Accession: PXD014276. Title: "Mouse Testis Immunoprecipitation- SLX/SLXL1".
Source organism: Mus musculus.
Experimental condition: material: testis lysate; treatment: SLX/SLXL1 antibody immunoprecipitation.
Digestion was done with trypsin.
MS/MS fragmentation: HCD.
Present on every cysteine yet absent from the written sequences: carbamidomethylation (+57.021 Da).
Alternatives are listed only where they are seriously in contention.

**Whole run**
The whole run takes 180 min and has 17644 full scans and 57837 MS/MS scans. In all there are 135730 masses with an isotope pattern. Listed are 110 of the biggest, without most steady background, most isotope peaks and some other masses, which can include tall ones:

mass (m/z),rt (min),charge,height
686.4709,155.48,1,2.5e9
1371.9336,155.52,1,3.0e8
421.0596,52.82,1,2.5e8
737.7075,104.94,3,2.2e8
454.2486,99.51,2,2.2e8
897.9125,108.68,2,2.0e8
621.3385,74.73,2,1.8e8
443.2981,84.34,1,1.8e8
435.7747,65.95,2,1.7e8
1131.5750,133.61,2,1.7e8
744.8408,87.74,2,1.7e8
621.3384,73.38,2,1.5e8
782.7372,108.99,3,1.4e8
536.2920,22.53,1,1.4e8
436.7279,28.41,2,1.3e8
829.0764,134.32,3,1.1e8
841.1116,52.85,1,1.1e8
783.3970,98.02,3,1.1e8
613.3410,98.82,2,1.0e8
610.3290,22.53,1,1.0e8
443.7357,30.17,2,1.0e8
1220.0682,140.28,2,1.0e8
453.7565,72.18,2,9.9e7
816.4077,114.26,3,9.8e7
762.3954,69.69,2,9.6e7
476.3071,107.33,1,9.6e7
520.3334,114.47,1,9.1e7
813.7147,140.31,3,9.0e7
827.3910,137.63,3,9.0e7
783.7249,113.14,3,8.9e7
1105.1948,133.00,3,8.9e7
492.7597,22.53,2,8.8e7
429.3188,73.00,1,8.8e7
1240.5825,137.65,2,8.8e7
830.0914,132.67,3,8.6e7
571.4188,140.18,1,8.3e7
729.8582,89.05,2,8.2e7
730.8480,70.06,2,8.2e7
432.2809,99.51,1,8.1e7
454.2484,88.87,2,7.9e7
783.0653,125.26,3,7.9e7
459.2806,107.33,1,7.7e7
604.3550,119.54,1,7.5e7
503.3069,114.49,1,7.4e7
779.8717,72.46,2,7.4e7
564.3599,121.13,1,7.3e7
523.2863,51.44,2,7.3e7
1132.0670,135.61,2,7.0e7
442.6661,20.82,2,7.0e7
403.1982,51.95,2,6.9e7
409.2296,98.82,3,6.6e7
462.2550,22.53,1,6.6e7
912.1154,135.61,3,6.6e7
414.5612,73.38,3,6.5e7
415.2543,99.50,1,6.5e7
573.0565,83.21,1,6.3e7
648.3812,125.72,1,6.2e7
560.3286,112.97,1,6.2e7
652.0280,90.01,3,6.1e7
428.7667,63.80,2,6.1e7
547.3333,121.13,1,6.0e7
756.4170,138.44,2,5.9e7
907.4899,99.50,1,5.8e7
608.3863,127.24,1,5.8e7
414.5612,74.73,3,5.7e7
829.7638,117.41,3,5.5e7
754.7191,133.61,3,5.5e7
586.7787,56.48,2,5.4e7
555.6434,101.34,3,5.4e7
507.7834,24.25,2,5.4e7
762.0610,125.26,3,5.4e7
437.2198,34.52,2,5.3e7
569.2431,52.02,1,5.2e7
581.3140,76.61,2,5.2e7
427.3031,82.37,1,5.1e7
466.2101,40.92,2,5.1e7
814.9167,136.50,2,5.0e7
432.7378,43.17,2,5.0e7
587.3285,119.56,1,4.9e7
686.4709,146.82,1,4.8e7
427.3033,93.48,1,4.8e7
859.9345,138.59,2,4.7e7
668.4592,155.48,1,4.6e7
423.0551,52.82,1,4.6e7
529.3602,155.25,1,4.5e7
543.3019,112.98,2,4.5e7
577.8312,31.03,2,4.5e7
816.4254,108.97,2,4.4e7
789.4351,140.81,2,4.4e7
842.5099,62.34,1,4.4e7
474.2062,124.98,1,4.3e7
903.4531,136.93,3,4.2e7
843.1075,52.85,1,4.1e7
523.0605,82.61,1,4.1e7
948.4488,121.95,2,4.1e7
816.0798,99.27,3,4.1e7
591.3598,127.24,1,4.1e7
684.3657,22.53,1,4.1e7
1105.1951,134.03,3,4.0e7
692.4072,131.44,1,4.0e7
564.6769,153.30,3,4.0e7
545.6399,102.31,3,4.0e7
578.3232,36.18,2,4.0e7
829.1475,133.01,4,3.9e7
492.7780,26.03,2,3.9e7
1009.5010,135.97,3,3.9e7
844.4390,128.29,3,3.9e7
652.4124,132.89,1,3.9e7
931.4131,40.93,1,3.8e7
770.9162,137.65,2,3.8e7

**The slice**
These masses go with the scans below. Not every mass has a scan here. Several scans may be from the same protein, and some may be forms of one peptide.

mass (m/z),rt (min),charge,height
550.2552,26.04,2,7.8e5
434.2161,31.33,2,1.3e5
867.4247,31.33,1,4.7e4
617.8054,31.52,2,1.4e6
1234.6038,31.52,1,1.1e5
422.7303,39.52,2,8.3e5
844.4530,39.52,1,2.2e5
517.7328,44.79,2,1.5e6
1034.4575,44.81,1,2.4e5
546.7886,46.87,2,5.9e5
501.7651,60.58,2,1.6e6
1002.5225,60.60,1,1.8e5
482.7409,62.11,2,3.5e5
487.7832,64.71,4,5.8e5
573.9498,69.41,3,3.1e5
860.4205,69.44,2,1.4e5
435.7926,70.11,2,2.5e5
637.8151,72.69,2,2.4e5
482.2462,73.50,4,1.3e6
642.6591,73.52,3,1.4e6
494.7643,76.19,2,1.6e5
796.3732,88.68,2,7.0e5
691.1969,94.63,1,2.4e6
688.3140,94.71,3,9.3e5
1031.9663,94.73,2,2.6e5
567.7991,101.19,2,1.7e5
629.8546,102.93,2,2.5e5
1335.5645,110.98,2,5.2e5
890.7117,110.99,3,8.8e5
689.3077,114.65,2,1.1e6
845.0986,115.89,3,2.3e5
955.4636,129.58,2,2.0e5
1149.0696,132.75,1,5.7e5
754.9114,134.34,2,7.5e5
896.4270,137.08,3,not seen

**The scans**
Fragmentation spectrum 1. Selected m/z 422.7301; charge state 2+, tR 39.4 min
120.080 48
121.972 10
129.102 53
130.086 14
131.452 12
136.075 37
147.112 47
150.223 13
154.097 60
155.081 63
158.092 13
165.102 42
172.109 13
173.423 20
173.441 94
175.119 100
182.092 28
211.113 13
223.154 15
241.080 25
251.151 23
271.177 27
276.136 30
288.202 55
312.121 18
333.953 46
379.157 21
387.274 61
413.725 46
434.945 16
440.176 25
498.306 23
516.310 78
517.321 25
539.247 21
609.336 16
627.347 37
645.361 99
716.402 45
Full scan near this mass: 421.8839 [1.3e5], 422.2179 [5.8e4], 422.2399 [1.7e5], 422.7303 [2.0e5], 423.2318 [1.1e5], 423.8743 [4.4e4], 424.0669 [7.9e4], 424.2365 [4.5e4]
Best candidate: QAEEVIR (99%)
Matched peaks:
ion	m/z
y1-NH3	158.092
a2	172.109
y1	175.119
b2-H2O	182.092
y2-NH3	271.177
y2	288.202
b3-NH3	312.121
y3	387.274
prec-H2O(2+)	413.725
b4-H2O	440.176
y4-H2O	498.306
y4	516.310
b5-H2O	539.247
y5-H2O	627.347
y5	645.361
y6	716.402

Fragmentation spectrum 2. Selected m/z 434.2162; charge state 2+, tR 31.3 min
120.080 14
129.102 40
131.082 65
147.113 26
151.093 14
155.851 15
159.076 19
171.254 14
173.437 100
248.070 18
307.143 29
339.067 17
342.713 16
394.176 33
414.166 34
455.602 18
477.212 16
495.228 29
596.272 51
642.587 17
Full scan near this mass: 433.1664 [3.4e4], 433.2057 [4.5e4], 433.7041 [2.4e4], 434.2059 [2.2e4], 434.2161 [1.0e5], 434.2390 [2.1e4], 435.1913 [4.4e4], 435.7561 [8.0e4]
Best candidate: SALTTSCK (99%)
Matched peaks:
ion	m/z
y1-H2O	129.102
a2	131.082
y1	147.113
b2	159.076
SC internal	248.070
y2	307.143
y3	394.176
y4-H2O	477.212
y4	495.228
y5	596.272

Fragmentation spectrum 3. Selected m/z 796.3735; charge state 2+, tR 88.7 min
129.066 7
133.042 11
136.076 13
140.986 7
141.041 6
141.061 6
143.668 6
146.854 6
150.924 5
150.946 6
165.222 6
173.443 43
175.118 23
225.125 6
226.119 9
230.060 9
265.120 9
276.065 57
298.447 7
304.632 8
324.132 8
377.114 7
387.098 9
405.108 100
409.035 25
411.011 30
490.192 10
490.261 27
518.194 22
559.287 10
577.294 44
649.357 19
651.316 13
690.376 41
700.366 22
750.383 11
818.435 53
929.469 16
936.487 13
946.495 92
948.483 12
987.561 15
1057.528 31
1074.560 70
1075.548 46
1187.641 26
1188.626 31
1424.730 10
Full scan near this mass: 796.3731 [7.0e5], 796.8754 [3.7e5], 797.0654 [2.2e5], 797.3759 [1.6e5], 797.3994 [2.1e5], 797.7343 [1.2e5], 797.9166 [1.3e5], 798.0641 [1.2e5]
Best candidate: CDELQQQLSSVER (99%)
Matched peaks:
ion	m/z
a1	133.042
y1	175.118
b2	276.065
a3	377.114
b3-H2O	387.098
b3	405.108
y4	490.261
b4	518.194
y5-H2O	559.287
y5	577.294
y6	690.376
y7	818.435
y8-NH3	929.469
y8	946.495
y9-NH3	1057.528
y9	1074.560
y10	1187.641

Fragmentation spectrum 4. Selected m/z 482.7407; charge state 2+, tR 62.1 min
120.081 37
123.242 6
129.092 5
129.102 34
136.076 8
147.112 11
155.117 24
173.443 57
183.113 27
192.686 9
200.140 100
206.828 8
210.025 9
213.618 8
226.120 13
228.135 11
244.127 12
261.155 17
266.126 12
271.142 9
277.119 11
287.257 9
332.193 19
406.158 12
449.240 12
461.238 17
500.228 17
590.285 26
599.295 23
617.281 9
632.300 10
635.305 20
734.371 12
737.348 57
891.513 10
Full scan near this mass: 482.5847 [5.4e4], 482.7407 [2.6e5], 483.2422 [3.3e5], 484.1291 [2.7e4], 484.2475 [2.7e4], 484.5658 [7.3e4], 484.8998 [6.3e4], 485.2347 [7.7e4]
Best candidate: NLFEEANK (99%)
Matched peaks:
ion	m/z
F immonium	120.081
y1-H2O	129.102
y1	147.112
a2	200.140
b2	228.135
y2-NH3	244.127
y2	261.155
FE internal	277.119
y3	332.193
y4	461.238
y5	590.285
y6	737.348

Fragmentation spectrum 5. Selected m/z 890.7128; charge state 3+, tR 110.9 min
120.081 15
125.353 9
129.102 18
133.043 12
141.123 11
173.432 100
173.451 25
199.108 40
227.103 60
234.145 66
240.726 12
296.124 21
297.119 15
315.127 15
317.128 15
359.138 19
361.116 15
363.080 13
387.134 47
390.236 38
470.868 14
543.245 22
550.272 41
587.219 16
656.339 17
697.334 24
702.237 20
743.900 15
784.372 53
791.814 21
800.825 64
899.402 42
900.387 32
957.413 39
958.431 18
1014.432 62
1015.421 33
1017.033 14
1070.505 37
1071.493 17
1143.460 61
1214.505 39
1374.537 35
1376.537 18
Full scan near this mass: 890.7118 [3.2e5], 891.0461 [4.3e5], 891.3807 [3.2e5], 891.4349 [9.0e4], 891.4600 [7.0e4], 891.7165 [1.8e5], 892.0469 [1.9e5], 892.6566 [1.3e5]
Best candidate: IEGQLDEDGLPECAEDDSFCGVSK (98%)
Matched peaks:
ion	m/z
F immonium	120.081
y1-H2O	129.102
C(cam) immonium	133.043
PE-CO internal	199.108
PE internal	227.103
y2	234.145
CGV internal	317.128
PEC internal	387.134
y4	390.236
y5	550.272
PECAE internal	587.219
y6	697.334
y7	784.372
y14-H2O(2+)	791.814
y14(2+)	800.825
y8	899.402
b8	900.387
b9	957.413
y9	1014.432
b10	1070.505
y10	1143.460
y11	1214.505
y12	1374.537

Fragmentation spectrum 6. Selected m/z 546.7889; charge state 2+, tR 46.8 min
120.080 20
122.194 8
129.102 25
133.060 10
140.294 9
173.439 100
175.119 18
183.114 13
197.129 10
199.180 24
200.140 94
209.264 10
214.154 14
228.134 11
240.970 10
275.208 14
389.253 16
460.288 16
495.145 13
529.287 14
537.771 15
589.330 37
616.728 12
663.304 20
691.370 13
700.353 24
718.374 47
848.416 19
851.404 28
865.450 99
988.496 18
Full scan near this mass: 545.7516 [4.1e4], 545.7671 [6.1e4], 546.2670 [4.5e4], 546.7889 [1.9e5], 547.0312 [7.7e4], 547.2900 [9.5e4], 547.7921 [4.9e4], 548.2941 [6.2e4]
Against scan 4, this peptide measures about 128.10 Da heavier. Recurring here: that scan's b2. Moved by the same mass: scan 4's y1 to 275.208 (y2 here), y2 to 389.253 (y3 here), y3 to 460.288 (y4 here), y4 to 589.330 (y5 here), y5 to 718.374 (y6 here).
Best candidate: NLFEEANKK (99%)
Matched peaks:
ion	m/z
F immonium	120.080
y1-H2O	129.102
a2	200.140
b2	228.134
y2	275.208
y3	389.253
y4	460.288
y5	589.330
y6	718.374
y7-NH3	848.416
y7	865.450

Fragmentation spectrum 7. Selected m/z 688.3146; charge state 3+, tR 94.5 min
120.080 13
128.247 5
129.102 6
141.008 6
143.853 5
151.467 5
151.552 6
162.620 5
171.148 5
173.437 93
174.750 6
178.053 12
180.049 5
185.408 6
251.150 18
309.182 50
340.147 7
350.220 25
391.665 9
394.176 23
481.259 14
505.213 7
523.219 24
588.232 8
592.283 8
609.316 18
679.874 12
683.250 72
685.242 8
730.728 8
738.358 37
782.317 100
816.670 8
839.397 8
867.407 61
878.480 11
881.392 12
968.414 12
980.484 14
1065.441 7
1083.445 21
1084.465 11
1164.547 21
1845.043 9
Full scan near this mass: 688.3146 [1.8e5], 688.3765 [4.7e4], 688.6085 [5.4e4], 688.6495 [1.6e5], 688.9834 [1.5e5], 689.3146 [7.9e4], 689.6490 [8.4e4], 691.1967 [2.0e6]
Best candidate: LHVMQEELDSVVCECSK (99%)
Matched peaks:
ion	m/z
y1-H2O	129.102
b2	251.150
b3	350.220
y6(2+)	391.665
y3	394.176
b4	481.259
y4-H2O	505.213
y4	523.219
b5	609.316
y5	683.250
b6	738.358
y6	782.317
b7	867.407
y7	881.392
y8	968.414
b8	980.484
y9-H2O	1065.441
y9	1083.445
b10-H2O	1164.547

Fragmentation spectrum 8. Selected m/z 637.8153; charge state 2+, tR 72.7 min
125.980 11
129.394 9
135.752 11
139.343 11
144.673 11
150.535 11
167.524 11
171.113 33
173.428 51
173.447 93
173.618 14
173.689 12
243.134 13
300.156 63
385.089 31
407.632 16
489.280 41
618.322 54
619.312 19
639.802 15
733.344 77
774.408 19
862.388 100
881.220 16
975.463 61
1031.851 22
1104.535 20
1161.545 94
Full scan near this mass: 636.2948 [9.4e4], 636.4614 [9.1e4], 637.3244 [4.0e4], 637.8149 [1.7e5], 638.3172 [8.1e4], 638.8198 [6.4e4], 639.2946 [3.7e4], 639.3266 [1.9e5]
Best candidate: IGELEDESLNR (99%)
Matched peaks:
ion	m/z
b2	171.113
EL internal	243.134
b3	300.156
y4	489.280
y5	618.322
y6	733.344
y7	862.388
y8	975.463
y9	1104.535
y10	1161.545

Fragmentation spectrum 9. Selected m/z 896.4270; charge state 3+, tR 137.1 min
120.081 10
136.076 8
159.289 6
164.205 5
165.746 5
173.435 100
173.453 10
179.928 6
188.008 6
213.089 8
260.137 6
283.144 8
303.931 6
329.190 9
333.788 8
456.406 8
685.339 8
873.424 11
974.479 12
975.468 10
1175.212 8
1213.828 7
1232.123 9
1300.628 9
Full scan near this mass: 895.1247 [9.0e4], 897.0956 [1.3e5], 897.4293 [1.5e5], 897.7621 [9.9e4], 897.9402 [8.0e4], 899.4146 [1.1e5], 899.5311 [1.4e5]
Best candidate: SGSWNLDTLDIDAPDLTSTCPVPGR (60%)
Matched peaks:
ion	m/z
y3	329.190
y6	685.339
y8	873.424
y9	974.479
y24(2+)	1300.628

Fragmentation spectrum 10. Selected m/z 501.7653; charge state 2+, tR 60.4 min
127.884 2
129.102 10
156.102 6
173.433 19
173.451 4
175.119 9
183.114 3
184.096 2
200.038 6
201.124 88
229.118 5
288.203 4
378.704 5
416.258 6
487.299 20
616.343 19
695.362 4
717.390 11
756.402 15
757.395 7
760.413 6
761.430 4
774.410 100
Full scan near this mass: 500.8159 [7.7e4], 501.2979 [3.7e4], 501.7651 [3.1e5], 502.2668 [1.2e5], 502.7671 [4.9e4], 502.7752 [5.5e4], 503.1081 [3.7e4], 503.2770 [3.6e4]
Best candidate: DIGTEAQIR (99%)
Matched peaks:
ion	m/z
y1	175.119
a2	201.124
b2	229.118
y2	288.203
y7-H2O(2+)	378.704
y3	416.258
y4	487.299
y5	616.343
y6	717.390
y7-H2O	756.402
y7	774.410

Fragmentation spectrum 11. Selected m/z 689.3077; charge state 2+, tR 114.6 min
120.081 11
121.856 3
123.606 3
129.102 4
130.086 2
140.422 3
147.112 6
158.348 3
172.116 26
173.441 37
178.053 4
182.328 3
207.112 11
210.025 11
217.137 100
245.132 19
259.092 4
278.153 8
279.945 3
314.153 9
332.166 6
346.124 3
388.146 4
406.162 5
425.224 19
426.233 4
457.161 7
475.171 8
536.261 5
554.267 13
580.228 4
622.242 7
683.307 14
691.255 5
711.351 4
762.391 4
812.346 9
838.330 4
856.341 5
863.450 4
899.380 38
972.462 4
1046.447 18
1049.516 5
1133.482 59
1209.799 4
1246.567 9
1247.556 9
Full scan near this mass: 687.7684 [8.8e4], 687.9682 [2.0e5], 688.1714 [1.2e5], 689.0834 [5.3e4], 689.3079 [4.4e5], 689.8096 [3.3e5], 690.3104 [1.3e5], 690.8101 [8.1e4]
Best candidate: MLSFSEEEFMK (99%)
Matched peaks:
ion	m/z
F immonium	120.081
y1-H2O	129.102
y1-NH3	130.086
y1	147.112
a2	217.137
b2	245.132
EE internal	259.092
y2	278.153
b3-H2O	314.153
b3	332.166
SEE internal	346.124
EEF internal	406.162
y3	425.224
SEEE internal	475.171
y4-H2O	536.261
y4	554.267
y5	683.307
y6	812.346
y7	899.380
y8	1046.447
y9	1133.482
y10	1246.567

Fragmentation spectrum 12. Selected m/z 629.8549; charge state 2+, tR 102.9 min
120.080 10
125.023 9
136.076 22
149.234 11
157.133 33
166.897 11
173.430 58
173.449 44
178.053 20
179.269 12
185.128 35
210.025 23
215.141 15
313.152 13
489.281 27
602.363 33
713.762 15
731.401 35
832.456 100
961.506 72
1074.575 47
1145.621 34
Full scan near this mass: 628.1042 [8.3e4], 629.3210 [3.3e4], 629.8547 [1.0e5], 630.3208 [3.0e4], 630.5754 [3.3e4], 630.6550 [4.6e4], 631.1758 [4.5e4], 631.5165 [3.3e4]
Best candidate: IALETELSNIR (99%)
Matched peaks:
ion	m/z
a2	157.133
b2	185.128
y4	489.281
y5	602.363
y6	731.401
y7	832.456
y8	961.506
y9	1074.575
y10	1145.621

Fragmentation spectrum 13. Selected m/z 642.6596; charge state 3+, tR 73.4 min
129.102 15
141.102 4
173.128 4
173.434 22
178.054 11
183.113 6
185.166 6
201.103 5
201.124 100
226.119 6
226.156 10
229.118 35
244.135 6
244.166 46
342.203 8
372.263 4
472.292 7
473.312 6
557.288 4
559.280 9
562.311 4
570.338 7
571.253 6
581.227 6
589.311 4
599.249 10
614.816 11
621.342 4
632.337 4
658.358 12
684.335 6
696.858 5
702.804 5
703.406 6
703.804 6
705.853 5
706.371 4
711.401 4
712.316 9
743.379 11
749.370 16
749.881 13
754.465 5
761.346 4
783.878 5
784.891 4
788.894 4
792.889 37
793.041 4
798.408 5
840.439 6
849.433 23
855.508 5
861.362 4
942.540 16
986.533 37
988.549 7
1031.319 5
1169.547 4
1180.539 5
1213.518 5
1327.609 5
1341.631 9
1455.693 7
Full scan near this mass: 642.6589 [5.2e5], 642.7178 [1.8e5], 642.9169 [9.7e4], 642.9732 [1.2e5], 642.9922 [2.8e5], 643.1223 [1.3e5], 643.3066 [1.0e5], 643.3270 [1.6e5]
Best candidate: DLLSSEGTHPWTETKPK (99%)
Matched peaks:
ion	m/z
y1-H2O	129.102
a2	201.124
y2-H2O	226.156
b2	229.118
y2	244.166
b3	342.203
y3	372.263
y4	473.312
y11-H2O(2+)	632.337
y12-H2O(2+)	696.858
y6	703.406
y12(2+)	705.853
PWTETK internal	743.379
y13(2+)	749.370
y14-H2O(2+)	783.878
y14(2+)	792.889
y15-H2O(2+)	840.439
y15(2+)	849.433
y8	986.533

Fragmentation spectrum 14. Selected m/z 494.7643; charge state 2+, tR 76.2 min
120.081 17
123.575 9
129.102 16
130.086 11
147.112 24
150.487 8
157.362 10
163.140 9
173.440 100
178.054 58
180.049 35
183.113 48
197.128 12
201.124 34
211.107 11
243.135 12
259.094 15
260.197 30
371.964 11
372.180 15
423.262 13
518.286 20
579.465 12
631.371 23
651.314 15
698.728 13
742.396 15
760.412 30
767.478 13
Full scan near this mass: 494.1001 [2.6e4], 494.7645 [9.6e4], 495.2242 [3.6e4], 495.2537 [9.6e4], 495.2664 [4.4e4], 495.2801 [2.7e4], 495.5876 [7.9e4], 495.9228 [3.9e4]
Best candidate: EVELEELK (99%)
Matched peaks:
ion	m/z
y1-H2O	129.102
y1-NH3	130.086
y1	147.112
a2	201.124
b2-H2O	211.107
y2	260.197
ELE internal	372.180
y4	518.286
y5	631.371
y6-H2O	742.396
y6	760.412

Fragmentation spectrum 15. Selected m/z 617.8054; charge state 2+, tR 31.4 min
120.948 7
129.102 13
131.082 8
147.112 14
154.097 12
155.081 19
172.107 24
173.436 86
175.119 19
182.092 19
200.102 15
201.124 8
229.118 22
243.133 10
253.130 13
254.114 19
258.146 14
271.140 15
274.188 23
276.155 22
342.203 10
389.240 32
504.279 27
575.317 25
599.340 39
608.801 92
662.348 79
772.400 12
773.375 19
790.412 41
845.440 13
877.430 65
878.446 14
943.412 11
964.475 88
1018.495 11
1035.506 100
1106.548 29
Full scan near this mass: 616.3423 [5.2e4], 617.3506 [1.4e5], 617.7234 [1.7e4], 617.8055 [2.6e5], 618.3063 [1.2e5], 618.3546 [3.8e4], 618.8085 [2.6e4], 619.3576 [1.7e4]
Best candidate: QAASSQSATEVR (99%)
Matched peaks:
ion	m/z
a2	172.107
y1	175.119
b2-H2O	182.092
b2	200.102
EV-CO internal	201.124
EV internal	229.118
b3-H2O	253.130
b3-NH3	254.114
b3	271.140
y2	274.188
y4	504.279
y5	575.317
prec-H2O(2+)	608.801
y6	662.348
y7-H2O	772.400
y7-NH3	773.375
y7	790.412
y8	877.430
b10-H2O	943.412
y9	964.475
y10-NH3	1018.495
y10	1035.506
y11	1106.548

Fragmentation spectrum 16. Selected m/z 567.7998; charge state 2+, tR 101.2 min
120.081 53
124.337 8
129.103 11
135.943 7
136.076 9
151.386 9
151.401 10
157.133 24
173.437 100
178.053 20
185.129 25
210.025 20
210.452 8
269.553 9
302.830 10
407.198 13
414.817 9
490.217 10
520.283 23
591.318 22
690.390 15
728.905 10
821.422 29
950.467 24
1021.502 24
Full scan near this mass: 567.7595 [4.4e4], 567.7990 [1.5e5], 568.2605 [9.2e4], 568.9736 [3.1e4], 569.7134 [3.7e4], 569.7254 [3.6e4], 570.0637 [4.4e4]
Best candidate: IAEMVALMEK (99%)
Matched peaks:
ion	m/z
y1-H2O	129.103
a2	157.133
b2	185.129
y3	407.198
y4	520.283
y5	591.318
y6	690.390
y7	821.422
y8	950.467
y9	1021.502

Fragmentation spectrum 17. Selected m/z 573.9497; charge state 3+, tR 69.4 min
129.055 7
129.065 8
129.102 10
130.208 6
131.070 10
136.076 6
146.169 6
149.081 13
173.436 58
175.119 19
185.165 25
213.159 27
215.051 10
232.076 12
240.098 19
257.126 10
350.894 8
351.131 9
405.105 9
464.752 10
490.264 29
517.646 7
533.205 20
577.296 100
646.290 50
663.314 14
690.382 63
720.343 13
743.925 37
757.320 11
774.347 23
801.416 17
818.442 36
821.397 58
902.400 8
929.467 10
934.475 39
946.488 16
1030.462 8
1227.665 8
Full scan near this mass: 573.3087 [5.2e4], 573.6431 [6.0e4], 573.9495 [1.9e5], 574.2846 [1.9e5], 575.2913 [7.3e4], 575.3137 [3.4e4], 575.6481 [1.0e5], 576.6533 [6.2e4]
Compared with scan 3, the neutral mass is about 128.09 Da heavier. Shared peaks include that scan's y1, y4, y5, y6, y7 and y8. Shifted by that mass: that scan's b3 to 533.205 (b4 here), b4 to 646.290 (b5 here).
Best candidate: KCDELQQQLSSVER (99%)
Matched peaks:
ion	m/z
y1	175.119
QQ internal	257.126
CDE internal	405.105
y8-H2O(2+)	464.752
y4	490.264
b4	533.205
y5	577.296
b5	646.290
y6	690.382
b6-NH3	757.320
b6	774.347
y7-NH3	801.416
y7	818.442
b7	902.400
y8-NH3	929.467
y8	946.488
b8	1030.462

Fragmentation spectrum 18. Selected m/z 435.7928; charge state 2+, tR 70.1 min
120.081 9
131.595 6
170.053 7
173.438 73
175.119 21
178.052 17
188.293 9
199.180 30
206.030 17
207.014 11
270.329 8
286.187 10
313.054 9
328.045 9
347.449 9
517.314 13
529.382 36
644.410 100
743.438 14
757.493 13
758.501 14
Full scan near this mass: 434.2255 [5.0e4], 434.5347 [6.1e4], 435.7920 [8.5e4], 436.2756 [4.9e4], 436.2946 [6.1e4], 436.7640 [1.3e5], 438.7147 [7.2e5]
Best candidate: LIDILKR (98%)
Matched peaks:
ion	m/z
y1	175.119
a2	199.180
y2-NH3	286.187
y4	529.382
y5	644.410
y6	757.493

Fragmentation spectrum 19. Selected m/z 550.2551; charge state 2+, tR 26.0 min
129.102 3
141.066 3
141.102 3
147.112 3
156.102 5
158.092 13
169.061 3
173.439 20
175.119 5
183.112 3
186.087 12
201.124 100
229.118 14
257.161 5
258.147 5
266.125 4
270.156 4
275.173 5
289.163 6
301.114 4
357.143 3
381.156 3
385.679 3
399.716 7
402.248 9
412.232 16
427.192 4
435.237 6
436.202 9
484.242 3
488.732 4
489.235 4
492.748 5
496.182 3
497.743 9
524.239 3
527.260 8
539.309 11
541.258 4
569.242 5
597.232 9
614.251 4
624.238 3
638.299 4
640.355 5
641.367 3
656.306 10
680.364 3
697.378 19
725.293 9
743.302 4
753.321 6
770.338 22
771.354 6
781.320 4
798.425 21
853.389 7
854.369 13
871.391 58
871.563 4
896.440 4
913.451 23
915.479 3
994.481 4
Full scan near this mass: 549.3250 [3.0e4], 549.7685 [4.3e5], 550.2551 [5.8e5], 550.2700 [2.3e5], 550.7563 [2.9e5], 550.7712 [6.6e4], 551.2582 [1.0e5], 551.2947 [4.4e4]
Best candidate: DITNEDHQK (99%)
Matched peaks:
ion	m/z
y1-H2O	129.102
y1	147.112
a2	201.124
b2	229.118
y2-H2O	257.161
y2-NH3	258.147
HQ internal	266.125
y2	275.173
DHQ internal	381.156
y6(2+)	385.679
y3	412.232
y7-H2O(2+)	427.192
y7(2+)	436.202
y8(2+)	492.748
NEDH internal	496.182
y4	527.260
prec-H2O(2+)	541.258
y5-H2O	638.299
y5	656.306
y6-NH3	753.321
y6	770.338
y7-H2O	853.389
y7-NH3	854.369
y7	871.391
Likely interfering peptide: NADTGTHLNR (2+, m/z 549.77): y1 175.119, b2 186.087, y2 289.163, b3 301.114, y3 402.248, y4 539.309, y5 640.355, y6 697.378, y7 798.425, y8 913.451

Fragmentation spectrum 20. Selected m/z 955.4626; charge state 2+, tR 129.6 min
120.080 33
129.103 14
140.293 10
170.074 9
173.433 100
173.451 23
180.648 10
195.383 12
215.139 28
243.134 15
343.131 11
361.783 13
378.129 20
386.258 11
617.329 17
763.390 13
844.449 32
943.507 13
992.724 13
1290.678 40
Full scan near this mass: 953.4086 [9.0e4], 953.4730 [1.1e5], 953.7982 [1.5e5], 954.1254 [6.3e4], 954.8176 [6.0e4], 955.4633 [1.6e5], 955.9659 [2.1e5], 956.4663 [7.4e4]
Best candidate: ELFDDPSYVNIQNLDK (90%)
Matched peaks:
ion	m/z
F immonium	120.080
y1-H2O	129.103
a2	215.139
b2	243.134
FDD internal	378.129
y5	617.329
y7	844.449
y8	943.507
y11	1290.678

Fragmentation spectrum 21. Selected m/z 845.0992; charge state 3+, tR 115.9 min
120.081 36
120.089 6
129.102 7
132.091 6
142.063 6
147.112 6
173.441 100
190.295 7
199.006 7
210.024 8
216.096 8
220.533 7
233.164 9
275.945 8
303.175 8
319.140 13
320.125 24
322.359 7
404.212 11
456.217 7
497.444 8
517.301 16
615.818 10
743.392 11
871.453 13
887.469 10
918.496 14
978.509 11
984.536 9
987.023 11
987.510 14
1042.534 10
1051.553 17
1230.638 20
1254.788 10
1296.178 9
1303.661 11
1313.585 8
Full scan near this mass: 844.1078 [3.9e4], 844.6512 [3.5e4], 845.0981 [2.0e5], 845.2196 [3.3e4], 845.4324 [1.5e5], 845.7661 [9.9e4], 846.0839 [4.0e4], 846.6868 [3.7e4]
Best candidate: unassigned

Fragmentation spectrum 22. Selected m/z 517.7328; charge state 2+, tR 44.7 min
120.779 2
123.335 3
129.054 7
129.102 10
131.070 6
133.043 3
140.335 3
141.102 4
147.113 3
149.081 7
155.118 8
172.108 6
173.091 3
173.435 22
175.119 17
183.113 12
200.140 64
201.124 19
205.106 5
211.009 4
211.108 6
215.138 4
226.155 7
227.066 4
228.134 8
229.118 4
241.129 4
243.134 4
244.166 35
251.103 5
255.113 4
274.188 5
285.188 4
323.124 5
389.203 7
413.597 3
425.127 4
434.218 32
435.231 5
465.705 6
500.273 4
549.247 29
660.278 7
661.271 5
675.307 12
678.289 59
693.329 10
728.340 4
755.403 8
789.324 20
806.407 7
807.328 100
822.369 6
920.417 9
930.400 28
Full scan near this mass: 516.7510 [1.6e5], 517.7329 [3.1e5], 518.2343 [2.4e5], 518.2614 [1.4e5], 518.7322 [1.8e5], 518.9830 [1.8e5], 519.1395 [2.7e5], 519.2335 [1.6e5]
Best candidate: NLEEDCVR (99%)
Matched peaks:
ion	m/z
C(cam) immonium	133.043
y1	175.119
a2	200.140
b2-NH3	211.108
LE-CO internal	215.138
b2	228.134
LE internal	243.134
y2	274.188
y3	434.218
y4	549.247
y5-H2O	660.278
y5	678.289
y6-H2O	789.324
y6	807.328
y7	920.417

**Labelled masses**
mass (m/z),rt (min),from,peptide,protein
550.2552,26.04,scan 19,DITNEDHQK,Tex9
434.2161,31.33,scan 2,SALTTSCK,Tex9
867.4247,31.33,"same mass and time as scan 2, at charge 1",SALTTSCK,Tex9
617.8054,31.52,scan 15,QAASSQSATEVR,Tex9
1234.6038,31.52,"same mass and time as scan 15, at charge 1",QAASSQSATEVR,Tex9
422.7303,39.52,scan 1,QAEEVIR,Tex9 (or a close relative)
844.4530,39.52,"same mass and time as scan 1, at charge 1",QAEEVIR,Tex9 (or a close relative)
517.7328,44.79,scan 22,NLEEDCVR,Tex9
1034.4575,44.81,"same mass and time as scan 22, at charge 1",NLEEDCVR,Tex9
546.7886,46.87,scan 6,NLFEEANKK,Tex9
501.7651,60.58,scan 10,DIGTEAQIR,Tex9
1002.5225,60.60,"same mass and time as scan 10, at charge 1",DIGTEAQIR,Tex9
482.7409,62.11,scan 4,NLFEEANK,Tex9
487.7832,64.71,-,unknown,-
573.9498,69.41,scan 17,KCDELQQQLSSVER,Tex9
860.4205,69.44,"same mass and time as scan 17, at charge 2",KCDELQQQLSSVER,Tex9
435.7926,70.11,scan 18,LIDILKR,Tex9 (or a close relative)
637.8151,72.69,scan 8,IGELEDESLNR,Cep70
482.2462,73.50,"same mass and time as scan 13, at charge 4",DLLSSEGTHPWTETKPK,Tex9
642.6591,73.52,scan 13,DLLSSEGTHPWTETKPK,Tex9
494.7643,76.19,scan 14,EVELEELK,Sycp1
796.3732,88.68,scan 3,CDELQQQLSSVER,Tex9
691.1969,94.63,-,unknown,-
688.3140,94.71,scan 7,LHVMQEELDSVVCECSK,Tex9
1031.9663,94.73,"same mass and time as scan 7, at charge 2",LHVMQEELDSVVCECSK,Tex9
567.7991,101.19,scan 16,IAEMVALMEK,Sycp1
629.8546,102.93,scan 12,IALETELSNIR,Sycp1
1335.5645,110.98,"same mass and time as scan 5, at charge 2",IEGQLDEDGLPECAEDDSFCGVSK,Tex9
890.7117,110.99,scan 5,IEGQLDEDGLPECAEDDSFCGVSK,Tex9
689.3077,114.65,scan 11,MLSFSEEEFMK,Tex9
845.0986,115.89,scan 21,unknown,-
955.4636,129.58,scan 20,ELFDDPSYVNIQNLDK,Shc1
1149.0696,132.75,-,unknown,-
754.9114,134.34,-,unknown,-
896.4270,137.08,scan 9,SGSWNLDTLDIDAPDLTSTCPVPGR (uncertain),"Trim21, if the peptide is right"

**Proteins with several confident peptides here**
- Scans 1, 2, 3, 4, 5, 6, 7, 10, 11, 13, 15, 17, 18, 19 and 22: 15 peptides of Testis-expressed protein 9 (Tex9, Q9D845). These scans cover residues 52-58, 69-76, 85-101, 159-191, 197-213, 227-234, 251-272, 283-294, 318-326, 354-360 and 370-380 of its 387 residues. 2 of the peptides could also come from a close relative.
- Scans 12, 14 and 16: 3 peptides of Synaptonemal complex protein 1 (Sycp1, Q62209). These scans cover residues 427-434, 725-734 and 765-775 of its 993 residues.